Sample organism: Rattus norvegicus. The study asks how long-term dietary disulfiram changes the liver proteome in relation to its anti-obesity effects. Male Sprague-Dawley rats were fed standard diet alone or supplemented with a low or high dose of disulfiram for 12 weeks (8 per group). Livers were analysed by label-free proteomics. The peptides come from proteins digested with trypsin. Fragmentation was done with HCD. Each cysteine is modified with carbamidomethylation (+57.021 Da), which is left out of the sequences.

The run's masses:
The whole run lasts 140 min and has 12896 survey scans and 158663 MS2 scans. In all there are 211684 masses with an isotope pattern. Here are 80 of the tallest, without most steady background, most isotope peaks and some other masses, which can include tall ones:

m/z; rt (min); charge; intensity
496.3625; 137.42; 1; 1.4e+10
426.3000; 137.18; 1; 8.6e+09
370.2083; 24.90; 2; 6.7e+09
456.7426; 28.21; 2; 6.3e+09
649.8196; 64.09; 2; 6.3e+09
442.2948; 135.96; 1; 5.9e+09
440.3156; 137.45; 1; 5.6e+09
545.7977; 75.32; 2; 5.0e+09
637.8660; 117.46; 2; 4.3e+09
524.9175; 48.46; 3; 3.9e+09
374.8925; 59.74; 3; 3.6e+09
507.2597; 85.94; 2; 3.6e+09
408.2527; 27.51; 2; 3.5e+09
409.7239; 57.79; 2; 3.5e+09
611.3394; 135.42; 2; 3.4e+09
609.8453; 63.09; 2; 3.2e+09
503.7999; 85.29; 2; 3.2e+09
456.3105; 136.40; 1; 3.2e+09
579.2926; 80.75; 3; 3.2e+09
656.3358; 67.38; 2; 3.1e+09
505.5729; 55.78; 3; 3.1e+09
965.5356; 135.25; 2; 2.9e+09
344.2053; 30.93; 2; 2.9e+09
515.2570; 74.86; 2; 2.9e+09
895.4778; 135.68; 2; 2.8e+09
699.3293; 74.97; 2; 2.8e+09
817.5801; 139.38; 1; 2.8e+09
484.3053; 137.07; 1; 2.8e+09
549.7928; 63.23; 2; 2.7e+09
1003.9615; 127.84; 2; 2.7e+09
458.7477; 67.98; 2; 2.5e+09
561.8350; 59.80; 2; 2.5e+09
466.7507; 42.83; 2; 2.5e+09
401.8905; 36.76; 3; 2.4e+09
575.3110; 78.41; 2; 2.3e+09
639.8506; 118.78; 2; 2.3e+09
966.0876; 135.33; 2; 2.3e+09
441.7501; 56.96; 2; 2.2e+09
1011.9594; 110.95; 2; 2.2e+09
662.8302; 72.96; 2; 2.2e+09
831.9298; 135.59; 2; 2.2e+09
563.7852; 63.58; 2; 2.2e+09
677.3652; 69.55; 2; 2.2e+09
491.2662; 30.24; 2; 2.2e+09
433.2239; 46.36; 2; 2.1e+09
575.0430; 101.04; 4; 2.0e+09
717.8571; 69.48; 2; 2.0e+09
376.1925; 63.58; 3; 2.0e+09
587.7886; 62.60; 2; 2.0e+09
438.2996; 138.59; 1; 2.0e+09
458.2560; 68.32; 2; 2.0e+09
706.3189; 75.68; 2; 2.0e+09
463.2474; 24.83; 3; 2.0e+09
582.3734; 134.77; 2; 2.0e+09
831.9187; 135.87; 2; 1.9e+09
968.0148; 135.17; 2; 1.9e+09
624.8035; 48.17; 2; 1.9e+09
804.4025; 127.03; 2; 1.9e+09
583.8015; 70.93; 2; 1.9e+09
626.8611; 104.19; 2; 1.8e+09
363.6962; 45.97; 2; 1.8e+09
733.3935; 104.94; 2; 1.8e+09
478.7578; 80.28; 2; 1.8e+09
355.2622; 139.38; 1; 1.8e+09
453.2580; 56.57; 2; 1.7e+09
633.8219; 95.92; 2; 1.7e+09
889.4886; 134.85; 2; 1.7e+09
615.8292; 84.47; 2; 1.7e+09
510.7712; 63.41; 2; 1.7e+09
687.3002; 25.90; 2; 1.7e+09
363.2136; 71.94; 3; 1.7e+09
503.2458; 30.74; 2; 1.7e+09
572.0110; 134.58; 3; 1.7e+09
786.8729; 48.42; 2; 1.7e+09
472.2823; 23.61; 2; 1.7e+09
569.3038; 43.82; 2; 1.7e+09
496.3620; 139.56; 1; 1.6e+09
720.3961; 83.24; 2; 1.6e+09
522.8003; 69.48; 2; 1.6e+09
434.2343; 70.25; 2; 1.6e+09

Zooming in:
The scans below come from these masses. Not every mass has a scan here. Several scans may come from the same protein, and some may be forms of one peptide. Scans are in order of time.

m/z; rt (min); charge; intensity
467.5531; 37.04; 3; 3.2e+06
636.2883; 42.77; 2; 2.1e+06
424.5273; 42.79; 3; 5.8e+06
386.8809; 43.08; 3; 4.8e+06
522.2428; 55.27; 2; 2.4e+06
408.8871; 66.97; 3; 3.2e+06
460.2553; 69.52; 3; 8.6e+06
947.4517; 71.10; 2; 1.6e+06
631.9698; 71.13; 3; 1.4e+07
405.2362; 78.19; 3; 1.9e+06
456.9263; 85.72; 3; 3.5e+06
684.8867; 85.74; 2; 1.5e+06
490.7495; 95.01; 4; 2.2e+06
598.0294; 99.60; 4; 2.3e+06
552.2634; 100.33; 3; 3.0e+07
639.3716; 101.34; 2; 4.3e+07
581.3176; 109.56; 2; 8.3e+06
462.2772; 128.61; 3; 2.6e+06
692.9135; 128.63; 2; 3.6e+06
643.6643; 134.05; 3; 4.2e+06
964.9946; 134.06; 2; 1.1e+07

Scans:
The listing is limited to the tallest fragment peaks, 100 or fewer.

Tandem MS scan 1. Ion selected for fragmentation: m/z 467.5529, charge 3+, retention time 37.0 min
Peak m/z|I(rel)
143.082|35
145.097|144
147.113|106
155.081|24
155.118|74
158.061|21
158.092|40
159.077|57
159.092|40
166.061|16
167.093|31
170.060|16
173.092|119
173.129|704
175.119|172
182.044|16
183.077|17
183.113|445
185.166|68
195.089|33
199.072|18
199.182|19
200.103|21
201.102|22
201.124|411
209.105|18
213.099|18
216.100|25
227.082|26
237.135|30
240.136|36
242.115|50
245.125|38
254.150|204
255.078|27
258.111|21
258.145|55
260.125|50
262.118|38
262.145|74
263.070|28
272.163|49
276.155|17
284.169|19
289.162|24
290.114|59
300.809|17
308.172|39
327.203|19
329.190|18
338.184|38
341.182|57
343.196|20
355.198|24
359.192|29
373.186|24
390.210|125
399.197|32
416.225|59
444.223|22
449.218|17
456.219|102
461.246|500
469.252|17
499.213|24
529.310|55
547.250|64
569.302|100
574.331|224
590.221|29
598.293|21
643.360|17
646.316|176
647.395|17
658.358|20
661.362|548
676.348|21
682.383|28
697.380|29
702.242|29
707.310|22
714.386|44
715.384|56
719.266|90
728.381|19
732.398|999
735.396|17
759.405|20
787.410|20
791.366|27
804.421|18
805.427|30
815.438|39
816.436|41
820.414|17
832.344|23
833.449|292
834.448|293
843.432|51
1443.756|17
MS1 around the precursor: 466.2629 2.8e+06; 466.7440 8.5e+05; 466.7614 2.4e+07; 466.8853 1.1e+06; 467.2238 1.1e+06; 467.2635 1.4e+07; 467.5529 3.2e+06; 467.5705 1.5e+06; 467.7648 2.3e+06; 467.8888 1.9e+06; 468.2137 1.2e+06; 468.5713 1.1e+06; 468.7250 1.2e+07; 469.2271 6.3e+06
Matches: none found

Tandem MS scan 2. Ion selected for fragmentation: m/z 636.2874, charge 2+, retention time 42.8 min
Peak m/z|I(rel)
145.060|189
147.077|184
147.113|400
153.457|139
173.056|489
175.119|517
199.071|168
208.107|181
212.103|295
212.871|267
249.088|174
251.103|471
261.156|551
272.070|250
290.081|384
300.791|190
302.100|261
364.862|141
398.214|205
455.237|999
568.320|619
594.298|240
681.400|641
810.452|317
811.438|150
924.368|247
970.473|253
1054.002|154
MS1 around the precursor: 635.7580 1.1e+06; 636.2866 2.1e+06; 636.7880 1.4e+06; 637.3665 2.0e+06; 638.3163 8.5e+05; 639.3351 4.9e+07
Matches:
#1 GDECELLGHNK | 99%
Peaks accounted for: 145.060: a2, 147.113: y1, 173.056: b2, 261.156: y2, 272.070: internal EC-H2O, 290.081: internal EC, 302.100: b3, 398.214: y3, 455.237: y4, 568.320: y5, 681.400: y6, 810.452: y7, 970.473: y8

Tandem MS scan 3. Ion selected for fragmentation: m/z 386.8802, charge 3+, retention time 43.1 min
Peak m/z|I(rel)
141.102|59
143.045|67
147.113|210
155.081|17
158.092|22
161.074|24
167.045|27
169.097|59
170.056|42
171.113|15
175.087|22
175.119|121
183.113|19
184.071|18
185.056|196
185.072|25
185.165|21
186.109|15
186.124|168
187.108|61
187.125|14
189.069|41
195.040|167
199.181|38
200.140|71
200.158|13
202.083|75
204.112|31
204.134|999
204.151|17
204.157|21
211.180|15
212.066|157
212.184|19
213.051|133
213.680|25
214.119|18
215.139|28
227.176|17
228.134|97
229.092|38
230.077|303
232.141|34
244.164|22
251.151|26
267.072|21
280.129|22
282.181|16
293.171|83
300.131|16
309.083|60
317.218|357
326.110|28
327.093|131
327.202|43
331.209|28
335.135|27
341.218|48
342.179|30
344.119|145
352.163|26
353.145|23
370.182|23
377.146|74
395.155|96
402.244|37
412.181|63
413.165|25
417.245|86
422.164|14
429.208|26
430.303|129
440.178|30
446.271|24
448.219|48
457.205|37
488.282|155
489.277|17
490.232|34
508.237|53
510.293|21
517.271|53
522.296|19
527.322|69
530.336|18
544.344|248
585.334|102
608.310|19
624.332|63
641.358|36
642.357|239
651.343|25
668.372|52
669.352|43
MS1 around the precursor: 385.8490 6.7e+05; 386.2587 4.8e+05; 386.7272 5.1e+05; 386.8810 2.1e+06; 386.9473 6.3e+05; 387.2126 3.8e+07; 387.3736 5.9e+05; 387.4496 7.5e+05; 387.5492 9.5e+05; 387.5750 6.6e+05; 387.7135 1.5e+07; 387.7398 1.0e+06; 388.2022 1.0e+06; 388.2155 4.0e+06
Matches:
#1 LNIFPDGGVAR | 60%
Peaks accounted for: 158.092: y1-NH3, 175.119: y1, 200.140: a2, 228.134: b2, 341.218: b3, 402.244: y4, 488.282: b4, 585.334: b5
Probable second peptide in the scan: DNNLLGK (2+, m/z 387.21): 147.113: y1, 204.134: y2, 230.077: b2, 317.218: y3, 344.119: b3, 430.303: y4, 457.205: b4, 544.344: y5

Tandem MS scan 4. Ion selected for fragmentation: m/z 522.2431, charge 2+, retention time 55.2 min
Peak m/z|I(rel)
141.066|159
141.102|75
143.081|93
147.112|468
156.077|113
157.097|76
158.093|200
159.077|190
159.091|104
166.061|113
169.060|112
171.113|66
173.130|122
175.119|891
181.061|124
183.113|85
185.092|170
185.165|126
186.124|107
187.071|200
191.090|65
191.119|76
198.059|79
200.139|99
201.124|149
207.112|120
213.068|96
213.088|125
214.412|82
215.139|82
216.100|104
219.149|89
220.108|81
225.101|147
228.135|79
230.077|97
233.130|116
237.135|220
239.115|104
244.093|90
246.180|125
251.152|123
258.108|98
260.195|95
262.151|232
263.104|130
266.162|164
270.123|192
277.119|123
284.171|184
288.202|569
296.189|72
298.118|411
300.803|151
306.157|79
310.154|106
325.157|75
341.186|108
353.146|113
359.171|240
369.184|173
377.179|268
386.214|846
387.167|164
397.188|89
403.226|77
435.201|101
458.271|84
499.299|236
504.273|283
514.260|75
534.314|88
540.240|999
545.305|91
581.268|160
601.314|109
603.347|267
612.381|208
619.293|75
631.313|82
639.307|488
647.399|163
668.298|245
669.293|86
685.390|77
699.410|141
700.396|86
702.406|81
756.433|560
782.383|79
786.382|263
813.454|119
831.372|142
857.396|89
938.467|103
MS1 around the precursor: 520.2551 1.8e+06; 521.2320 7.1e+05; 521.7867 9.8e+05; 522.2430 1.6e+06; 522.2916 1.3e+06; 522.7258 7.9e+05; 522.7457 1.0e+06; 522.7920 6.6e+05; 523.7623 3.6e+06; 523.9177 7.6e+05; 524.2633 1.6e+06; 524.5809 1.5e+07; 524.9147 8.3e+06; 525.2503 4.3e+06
Matches:
#1 EGAFVYSDR | 99%
Peaks accounted for: 158.093: y1-NH3, 159.077: a2, 169.060: b2-H2O, 175.119: y1, 187.071: b2, 258.108: b3, 359.171: y3-H2O, 377.179: y3, 387.167: b4-H2O, 540.240: y4, 639.307: y5, 786.382: y6

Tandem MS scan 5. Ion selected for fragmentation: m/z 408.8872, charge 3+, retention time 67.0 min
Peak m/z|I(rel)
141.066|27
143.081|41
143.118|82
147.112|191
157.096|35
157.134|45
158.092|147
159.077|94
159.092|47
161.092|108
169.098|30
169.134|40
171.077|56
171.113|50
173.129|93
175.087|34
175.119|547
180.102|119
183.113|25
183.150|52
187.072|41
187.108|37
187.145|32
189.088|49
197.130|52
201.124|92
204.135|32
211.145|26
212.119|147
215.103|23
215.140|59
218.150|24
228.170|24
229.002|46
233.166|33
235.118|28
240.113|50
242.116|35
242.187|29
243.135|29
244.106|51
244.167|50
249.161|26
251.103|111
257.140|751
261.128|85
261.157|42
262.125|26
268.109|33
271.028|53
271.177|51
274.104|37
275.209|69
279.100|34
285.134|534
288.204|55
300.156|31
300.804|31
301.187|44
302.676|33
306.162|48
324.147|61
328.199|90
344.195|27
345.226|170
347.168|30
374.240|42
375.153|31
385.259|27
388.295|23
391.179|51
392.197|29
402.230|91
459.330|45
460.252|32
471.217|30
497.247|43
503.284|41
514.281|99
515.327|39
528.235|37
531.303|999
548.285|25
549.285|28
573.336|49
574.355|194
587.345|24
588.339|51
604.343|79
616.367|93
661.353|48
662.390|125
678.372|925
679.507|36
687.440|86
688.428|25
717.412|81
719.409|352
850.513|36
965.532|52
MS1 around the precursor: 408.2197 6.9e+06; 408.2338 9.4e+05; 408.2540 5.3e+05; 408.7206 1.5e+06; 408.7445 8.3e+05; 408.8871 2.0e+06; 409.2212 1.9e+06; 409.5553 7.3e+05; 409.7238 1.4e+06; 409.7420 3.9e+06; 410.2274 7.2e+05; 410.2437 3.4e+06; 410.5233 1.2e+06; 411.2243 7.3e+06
Matches:
#1 TSADYIDALKK | 90%
Peaks accounted for: 147.112: y1, 161.092: a2, 171.077: b2-H2O, 189.088: b2, 242.116: b3-H2O, 275.209: y2, 375.153: b4, 388.295: y3, 459.330: y4, 574.355: y5, 687.440: y6, 850.513: y7, 965.532: y8

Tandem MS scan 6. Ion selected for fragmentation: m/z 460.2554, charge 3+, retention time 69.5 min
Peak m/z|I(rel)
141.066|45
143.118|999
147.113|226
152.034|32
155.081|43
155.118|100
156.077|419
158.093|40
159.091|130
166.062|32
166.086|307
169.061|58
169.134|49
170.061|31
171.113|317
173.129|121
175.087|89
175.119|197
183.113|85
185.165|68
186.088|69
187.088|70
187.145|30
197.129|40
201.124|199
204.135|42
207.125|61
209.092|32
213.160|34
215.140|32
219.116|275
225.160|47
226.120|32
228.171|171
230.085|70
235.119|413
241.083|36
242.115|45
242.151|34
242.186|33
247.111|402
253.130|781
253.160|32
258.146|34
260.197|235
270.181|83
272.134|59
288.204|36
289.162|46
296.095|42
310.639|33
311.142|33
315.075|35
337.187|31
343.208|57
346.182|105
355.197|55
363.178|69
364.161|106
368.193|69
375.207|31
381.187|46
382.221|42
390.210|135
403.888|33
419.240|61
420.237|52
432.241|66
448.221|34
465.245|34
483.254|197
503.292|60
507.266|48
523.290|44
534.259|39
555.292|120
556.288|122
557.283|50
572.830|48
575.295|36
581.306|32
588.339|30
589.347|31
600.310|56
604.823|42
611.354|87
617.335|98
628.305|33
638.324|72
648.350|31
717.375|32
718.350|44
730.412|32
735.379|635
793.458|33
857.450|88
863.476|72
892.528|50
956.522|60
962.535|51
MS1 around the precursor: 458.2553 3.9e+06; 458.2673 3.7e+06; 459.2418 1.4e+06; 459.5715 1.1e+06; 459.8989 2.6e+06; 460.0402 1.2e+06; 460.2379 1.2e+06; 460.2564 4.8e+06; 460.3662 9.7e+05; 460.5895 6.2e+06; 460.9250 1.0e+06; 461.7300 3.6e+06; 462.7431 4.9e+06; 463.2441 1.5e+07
Matches:
#1 GLVM(+15.99)VKPGSIQPH | 99%
Peaks accounted for: 143.118: a2, 156.077: y1, 171.113: b2, 235.119: y2-H2O, 242.115: internal PGS, 242.186: a3, 253.130: y2, 258.146: internal GSI, 270.181: b3, 346.182: internal VM(+15.99)V, 355.197: internal PGSI, 363.178: y3-H2O, 364.161: y3-NH3, 368.193: y7++, 375.207: internal M(+15.99)VK, 381.187: y3, 432.241: y8++, 483.254: internal PGSIQ, 523.290: y10-CH4SO++, 555.292: y10++, 572.830: y11-CH4SO++, 581.306: y5, 604.823: y11++, 638.324: y6, 717.375: y7-H2O, 718.350: y7-NH3, 735.379: y7, 863.476: y8, 962.535: y9

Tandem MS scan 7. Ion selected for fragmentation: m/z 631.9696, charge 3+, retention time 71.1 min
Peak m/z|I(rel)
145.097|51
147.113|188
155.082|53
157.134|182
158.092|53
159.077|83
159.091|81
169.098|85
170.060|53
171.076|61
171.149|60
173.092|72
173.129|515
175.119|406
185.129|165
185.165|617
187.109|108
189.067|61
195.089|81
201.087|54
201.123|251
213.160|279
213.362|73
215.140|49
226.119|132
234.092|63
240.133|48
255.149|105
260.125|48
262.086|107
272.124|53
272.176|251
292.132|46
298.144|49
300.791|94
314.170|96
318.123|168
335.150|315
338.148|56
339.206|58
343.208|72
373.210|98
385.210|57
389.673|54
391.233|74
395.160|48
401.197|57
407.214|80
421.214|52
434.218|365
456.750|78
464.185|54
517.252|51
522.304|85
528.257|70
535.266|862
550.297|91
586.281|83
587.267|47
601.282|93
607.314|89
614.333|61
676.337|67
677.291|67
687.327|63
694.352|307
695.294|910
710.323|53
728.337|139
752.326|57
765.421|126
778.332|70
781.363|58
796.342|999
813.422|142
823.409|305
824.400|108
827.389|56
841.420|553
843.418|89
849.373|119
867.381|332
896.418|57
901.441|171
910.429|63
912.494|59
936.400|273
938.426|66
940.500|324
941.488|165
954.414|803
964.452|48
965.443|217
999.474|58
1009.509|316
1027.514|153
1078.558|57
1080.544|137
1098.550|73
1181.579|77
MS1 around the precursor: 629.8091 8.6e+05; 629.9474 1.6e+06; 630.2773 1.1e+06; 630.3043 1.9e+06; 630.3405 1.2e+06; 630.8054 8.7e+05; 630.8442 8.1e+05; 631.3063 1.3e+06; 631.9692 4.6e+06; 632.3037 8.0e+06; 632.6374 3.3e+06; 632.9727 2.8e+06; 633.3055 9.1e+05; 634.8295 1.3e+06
Matches:
#1 LVEAHGSFVSATCTVCR | 99%
Peaks accounted for: 145.097: internal AT-CO, 155.082: internal AT-H2O, 158.092: y1-NH3, 159.077: internal SA, 169.098: internal VS-H2O, 173.092: internal AT, 173.129: internal TV-CO, 175.119: y1, 185.165: a2, 187.109: internal VS, 195.089: internal HG, 201.087: internal EA, 201.123: internal TV, 213.160: b2, 234.092: internal TC-CO, 260.125: internal SAT, 262.086: internal TC, 292.132: internal GSF, 318.123: y2-NH3, 335.150: y2, 338.148: internal EAH, 389.673: y6-H2O++, 421.214: b8++, 434.218: y3, 517.252: y4-H2O, 522.304: a5, 535.266: y4, 550.297: b5, 607.314: b6, 676.337: b7-H2O, 677.291: y5-H2O, 694.352: b7, 695.294: y5, 778.332: y6-H2O, 796.342: y6, 813.422: a8, 823.409: b8-H2O, 841.420: b8, 849.373: y7-H2O, 867.381: y7, 936.400: y8-H2O, 954.414: y8, 1009.509: b10-H2O, 1027.514: b10, 1080.544: b11-H2O, 1098.550: b11

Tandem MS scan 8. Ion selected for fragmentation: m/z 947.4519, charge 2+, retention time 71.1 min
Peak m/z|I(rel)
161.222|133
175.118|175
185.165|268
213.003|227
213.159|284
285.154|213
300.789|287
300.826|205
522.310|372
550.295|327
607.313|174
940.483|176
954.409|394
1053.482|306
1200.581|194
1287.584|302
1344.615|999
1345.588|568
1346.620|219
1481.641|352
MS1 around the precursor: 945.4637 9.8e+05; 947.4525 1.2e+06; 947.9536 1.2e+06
The same neutral mass as scan 7, at another charge and at about the same time. Shared peaks include that scan's b2, b5, b6, y1 and y8.
Matches:
#1 LVEAHGSFVSATCTVCR | 90%
Peaks accounted for: 175.118: y1, 185.165: a2, 213.159: b2, 550.295: b5, 607.313: b6, 940.483: b9, 954.409: y8, 1053.482: y9, 1287.584: y11, 1344.615: y12, 1481.641: y13

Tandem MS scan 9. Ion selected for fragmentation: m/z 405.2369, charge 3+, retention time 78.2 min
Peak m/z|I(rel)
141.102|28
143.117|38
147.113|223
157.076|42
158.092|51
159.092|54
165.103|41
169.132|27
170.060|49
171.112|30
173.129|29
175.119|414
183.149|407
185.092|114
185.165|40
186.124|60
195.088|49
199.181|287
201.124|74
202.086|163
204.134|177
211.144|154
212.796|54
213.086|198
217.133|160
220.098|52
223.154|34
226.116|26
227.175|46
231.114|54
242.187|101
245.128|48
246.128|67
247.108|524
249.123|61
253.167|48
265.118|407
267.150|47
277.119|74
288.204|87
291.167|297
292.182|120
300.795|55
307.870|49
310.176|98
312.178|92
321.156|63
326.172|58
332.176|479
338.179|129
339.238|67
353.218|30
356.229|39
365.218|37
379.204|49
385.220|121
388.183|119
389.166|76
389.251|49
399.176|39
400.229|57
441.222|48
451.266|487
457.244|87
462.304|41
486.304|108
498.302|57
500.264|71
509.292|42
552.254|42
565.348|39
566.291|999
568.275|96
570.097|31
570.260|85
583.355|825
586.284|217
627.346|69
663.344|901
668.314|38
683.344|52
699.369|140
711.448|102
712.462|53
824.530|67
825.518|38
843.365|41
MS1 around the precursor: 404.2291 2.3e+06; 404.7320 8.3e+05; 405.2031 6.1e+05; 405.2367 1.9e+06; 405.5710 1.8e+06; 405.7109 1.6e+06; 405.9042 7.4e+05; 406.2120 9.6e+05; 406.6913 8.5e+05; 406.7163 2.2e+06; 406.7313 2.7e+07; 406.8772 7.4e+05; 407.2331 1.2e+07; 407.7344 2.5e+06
Matches:
#1 EYPLKPPTLR | 99%
Peaks accounted for: 158.092: y1-NH3, 175.119: y1, 186.124: y3-H2O++, 265.118: a2, 288.204: y2, 292.182: y5++, 307.870: y8+++, 339.238: internal PLK, 356.229: y6++, 389.251: y3, 486.304: y4, 565.348: y5-H2O, 583.355: y5, 711.448: y6, 824.530: y7

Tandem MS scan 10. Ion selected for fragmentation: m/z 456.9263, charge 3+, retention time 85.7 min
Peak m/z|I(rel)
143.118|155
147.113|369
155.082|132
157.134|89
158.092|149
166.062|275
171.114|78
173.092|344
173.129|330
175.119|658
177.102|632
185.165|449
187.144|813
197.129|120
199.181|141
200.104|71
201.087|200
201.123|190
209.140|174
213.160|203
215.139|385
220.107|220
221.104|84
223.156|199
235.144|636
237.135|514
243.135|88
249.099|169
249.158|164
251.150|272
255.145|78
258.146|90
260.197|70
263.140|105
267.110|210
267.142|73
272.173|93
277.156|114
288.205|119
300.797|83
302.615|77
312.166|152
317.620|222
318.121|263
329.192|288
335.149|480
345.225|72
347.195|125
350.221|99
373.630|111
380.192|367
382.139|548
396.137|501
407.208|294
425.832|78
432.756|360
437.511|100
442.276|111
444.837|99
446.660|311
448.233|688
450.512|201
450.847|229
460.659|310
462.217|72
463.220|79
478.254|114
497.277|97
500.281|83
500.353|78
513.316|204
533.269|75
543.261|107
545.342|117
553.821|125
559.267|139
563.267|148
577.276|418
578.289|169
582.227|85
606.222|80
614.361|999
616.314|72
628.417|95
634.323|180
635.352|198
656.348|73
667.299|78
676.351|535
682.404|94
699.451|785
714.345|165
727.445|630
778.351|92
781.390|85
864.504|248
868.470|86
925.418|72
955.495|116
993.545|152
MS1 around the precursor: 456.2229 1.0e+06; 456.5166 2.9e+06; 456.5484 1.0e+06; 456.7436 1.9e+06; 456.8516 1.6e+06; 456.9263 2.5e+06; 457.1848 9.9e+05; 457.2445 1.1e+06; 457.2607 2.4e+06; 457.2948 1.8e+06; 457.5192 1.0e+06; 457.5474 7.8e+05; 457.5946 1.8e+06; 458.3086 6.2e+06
Matches:
#1 VYLEHITAIGPR | 99%
Peaks accounted for: 158.092: y1-NH3, 175.119: y1, 235.144: a2, 255.145: y2-NH3, 263.140: b2, 272.173: y2, 312.166: y3-NH3, 329.192: y3, 380.192: internal LEH, 432.756: y8++, 442.276: y4, 497.277: y9++, 513.316: y5, 553.821: y10++, 614.361: y6, 635.352: y11++, 727.445: y7, 864.504: y8, 993.545: y9

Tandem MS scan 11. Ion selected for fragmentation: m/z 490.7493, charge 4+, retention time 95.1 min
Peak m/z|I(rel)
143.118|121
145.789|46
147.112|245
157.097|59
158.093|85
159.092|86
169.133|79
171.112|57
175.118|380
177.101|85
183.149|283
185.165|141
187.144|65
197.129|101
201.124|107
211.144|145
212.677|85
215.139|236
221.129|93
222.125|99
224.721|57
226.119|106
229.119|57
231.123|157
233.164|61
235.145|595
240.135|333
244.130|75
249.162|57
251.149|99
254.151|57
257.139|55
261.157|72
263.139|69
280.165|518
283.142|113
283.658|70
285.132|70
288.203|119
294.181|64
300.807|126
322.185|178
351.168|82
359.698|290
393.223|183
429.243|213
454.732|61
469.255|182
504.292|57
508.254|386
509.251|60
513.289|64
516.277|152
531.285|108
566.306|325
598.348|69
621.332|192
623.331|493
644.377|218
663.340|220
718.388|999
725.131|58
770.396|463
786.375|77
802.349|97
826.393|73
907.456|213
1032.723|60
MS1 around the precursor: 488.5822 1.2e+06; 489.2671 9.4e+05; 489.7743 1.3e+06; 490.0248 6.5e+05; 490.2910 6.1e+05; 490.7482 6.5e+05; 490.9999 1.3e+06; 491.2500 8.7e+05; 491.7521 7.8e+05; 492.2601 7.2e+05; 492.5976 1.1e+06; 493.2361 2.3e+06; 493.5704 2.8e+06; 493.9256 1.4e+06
Matches:
#1 LEKEYFDKHFGPFFR | 99%
Peaks accounted for: 158.093: y1-NH3, 175.118: y1, 215.139: a2, 283.658: y4++, 322.185: y2, 469.255: y3, 566.306: y4, 623.331: y5, 663.340: b5, 770.396: y6, 786.375: y12-H2O++, 907.456: y7

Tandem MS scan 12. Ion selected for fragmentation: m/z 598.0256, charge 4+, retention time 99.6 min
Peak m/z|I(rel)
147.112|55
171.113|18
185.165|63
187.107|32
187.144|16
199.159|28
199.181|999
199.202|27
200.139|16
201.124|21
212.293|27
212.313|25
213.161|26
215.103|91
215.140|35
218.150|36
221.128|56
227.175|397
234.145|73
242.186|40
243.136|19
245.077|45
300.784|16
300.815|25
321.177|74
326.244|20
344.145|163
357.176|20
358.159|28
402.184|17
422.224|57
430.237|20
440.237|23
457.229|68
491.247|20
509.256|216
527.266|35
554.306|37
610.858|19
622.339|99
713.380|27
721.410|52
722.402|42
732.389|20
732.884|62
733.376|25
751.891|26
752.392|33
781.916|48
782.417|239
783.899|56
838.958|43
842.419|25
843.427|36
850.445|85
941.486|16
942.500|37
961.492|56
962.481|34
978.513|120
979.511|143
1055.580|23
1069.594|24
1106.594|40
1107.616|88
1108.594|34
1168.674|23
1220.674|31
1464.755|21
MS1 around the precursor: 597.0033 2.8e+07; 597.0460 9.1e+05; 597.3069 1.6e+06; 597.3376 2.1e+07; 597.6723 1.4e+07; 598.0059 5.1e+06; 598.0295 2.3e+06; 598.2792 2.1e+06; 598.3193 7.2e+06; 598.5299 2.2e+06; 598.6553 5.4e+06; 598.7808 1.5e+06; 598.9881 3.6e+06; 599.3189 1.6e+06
Matches: not identified
Some peaks fit a peptide that may have been co-isolated: IIVDELKQEVISTSSK (3+, m/z 597.00): 147.112: y1, 227.175: b2, 234.145: y2, 321.177: y3, 326.244: b3, 422.224: y4, 509.256: y5, 622.339: y6, 721.410: y7, 978.513: y9

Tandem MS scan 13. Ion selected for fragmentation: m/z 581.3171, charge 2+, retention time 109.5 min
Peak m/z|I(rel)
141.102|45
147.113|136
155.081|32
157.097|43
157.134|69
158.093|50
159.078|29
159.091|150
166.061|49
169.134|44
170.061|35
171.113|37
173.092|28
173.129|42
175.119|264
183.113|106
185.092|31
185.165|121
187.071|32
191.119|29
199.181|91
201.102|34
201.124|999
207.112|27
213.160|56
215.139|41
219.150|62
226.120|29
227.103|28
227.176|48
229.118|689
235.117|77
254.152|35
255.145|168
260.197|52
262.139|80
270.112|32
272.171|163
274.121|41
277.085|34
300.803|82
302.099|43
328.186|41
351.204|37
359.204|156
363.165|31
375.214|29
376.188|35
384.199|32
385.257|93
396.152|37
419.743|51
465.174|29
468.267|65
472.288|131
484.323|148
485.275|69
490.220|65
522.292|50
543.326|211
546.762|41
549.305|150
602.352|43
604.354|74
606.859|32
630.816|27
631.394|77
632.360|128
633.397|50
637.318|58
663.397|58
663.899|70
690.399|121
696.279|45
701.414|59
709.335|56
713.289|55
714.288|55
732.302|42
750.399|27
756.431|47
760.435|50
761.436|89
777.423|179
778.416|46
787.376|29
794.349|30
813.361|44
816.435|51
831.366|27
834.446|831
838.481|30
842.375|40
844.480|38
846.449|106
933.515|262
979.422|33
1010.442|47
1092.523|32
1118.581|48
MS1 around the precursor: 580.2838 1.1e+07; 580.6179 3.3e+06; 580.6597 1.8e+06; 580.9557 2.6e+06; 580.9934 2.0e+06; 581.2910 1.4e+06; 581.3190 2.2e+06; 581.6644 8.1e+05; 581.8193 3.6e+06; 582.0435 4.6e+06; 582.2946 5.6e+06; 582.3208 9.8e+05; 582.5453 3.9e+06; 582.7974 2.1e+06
Matches:
#1 DLVGSFALSPR | 99%
Peaks accounted for: 157.097: internal VG, 158.093: y1-NH3, 175.119: y1, 185.092: internal SP, 185.165: internal LV-CO, 201.124: a2, 213.160: internal LV, 229.118: b2, 255.145: y2-NH3, 272.171: y2, 328.186: b3, 359.204: y3, 363.165: internal GSFA, 472.288: y4, 543.326: y5, 690.399: y6, 777.423: y7, 816.435: y8-H2O, 834.446: y8, 933.515: y9

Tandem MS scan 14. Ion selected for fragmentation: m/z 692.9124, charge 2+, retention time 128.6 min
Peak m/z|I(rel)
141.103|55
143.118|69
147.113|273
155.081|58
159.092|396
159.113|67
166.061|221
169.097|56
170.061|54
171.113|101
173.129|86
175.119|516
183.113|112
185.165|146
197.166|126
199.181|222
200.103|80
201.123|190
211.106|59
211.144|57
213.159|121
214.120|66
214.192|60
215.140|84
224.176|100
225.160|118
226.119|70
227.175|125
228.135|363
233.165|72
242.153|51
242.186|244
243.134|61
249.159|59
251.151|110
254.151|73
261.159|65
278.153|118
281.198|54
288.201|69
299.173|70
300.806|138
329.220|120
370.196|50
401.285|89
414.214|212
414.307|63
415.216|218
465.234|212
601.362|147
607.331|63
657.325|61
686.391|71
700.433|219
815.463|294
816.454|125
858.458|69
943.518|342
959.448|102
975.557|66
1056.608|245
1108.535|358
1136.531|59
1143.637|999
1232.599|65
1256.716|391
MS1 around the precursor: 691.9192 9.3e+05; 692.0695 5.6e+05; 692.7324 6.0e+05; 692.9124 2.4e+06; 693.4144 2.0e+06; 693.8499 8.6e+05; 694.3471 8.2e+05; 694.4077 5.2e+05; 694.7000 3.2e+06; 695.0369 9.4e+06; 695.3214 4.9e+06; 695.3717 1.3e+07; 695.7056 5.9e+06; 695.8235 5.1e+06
Matches:
#1 KLSLQDVAELLR | 99%
Peaks accounted for: 143.118: internal VA-CO, 171.113: internal VA, 173.129: internal LS-CO, 175.119: y1, 183.113: internal LS-H2O, 199.181: internal LL-CO, 201.123: internal LS, 214.192: a2, 215.140: internal EL-CO, 224.176: b2-H2O, 225.160: b2-NH3, 227.175: internal LL, 242.186: b2, 243.134: internal EL, 288.201: y2, 329.220: b3, 401.285: y3, 601.362: y5, 700.433: y6, 815.463: y7, 943.518: y8, 1056.608: y9, 1143.637: y10, 1256.716: y11

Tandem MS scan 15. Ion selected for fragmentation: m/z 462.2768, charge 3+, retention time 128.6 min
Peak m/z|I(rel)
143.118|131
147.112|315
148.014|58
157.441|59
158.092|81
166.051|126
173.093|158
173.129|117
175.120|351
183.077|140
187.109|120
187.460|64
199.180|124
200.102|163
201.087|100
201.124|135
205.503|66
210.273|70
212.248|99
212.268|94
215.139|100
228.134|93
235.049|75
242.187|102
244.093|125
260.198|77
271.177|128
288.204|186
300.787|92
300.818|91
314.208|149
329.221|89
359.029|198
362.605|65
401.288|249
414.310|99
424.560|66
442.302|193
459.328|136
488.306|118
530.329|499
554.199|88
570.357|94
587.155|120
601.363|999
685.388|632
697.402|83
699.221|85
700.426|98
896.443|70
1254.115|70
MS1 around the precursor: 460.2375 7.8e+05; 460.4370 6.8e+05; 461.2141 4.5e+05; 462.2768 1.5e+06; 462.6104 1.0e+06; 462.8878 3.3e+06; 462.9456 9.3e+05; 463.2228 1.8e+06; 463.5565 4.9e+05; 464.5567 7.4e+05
The same neutral mass as scan 14, in a different charge state and at about the same time. Shared peaks include scan 14's b2, b3, y1, y2, y3, y5 and y6.
Matches:
#1 KLSLQDVAELLR | 99%
Peaks accounted for: 158.092: y1-NH3, 173.093: internal AE-CO, 173.129: internal LS-CO, 175.120: y1, 183.077: internal AE-H2O, 201.087: internal AE, 201.124: internal LS, 242.187: b2, 244.093: internal QD, 271.177: y2-NH3, 288.204: y2, 314.208: internal LSL, 329.221: b3, 401.288: y3, 414.310: a4, 442.302: b4, 530.329: y4, 570.357: b5, 601.363: y5, 685.388: b6, 700.426: y6

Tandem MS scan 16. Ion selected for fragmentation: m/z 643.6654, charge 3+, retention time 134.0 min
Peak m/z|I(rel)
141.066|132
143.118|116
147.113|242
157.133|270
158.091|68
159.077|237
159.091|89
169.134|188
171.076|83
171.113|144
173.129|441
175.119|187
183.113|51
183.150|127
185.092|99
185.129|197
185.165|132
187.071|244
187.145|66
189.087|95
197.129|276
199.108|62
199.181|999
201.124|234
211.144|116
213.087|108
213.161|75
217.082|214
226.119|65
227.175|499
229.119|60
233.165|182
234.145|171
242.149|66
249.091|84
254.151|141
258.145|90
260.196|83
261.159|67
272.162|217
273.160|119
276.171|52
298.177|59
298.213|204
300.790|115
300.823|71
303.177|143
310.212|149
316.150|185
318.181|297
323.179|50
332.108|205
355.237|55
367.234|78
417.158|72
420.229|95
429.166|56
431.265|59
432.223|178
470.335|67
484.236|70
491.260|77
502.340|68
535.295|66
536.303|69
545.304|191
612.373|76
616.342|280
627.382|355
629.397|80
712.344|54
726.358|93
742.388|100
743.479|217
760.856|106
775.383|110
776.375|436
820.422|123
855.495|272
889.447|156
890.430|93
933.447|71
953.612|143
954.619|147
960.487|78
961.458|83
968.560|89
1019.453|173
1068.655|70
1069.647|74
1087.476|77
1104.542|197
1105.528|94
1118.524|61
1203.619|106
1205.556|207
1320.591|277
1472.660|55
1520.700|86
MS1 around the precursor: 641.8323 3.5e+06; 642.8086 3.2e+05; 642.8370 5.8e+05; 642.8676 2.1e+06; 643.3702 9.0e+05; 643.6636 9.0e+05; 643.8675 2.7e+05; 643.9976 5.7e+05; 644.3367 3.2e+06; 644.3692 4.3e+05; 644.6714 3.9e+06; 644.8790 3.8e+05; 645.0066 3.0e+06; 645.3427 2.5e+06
Matches:
#1 GEETPVIVGSALCALEQR | 99%
Peaks accounted for: 158.091: y1-NH3, 159.077: a2, 175.119: y1, 187.071: b2, 273.160: y4++, 303.177: y2, 417.158: b4, 432.223: y3, 545.304: y4, 616.342: y5, 726.358: b7, 776.375: y6, 889.447: y7, 960.487: y8, 1104.542: y10, 1203.619: y11
Probable second peptide in the scan: GLFIIDPNGVIK (2+, m/z 643.38): 147.113: y1, 171.113: b2, 260.196: y2, 318.181: b3, 431.265: b4, 627.382: y6, 855.495: y8

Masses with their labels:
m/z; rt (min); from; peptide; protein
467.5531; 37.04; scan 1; unknown; -
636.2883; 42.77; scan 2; GDECELLGHNK; Tufm
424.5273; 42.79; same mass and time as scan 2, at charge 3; GDECELLGHNK; Tufm
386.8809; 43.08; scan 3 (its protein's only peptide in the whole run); LNIFPDGGVAR (uncertain); Allc, if the peptide is right (rests on one peptide)
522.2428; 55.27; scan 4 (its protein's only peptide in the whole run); EGAFVYSDR; Rps7 (rests on one peptide)
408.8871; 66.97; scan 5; TSADYIDALKK; Npc1
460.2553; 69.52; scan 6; GLVM(+15.99)VKPGSIQPH; Tufm
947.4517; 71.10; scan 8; LVEAHGSFVSATCTVCR; Sirt3
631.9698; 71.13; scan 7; LVEAHGSFVSATCTVCR; Sirt3
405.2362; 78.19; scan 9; EYPLKPPTLR; Ube2l6
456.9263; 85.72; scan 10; VYLEHITAIGPR; Ermp1
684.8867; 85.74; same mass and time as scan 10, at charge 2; VYLEHITAIGPR; Ermp1
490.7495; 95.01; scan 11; LEKEYFDKHFGPFFR; Npc1
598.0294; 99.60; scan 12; unknown; -
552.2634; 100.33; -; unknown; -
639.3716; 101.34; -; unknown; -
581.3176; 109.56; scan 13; DLVGSFALSPR; Sirt3
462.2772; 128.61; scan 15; KLSLQDVAELLR; Sirt3
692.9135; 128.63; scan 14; KLSLQDVAELLR; Sirt3
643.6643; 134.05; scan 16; GEETPVIVGSALCALEQR; Tufm
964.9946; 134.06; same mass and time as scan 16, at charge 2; GEETPVIVGSALCALEQR; Tufm

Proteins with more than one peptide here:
- Scans 2, 6 and 16: 3 peptides of Elongation factor Tu, mitochondrial (Tufm, P85834). These scans cover residues 210-227, 287-297 and 337-349 of its 452 residues.
- Scans 5 and 11: 2 peptides of NPC intracellular cholesterol transporter 1 (Npc1, G3V7K5). These scans cover residues 391-405 and 1047-1057 of its 1278 residues.
- Scans 7, 8, 13, 14 and 15: 3 peptides of Sirtuin 3 (Sirt3, A0A8I5XWT5). These scans cover residues 70-81, 192-208 and 294-304 of its 347 residues.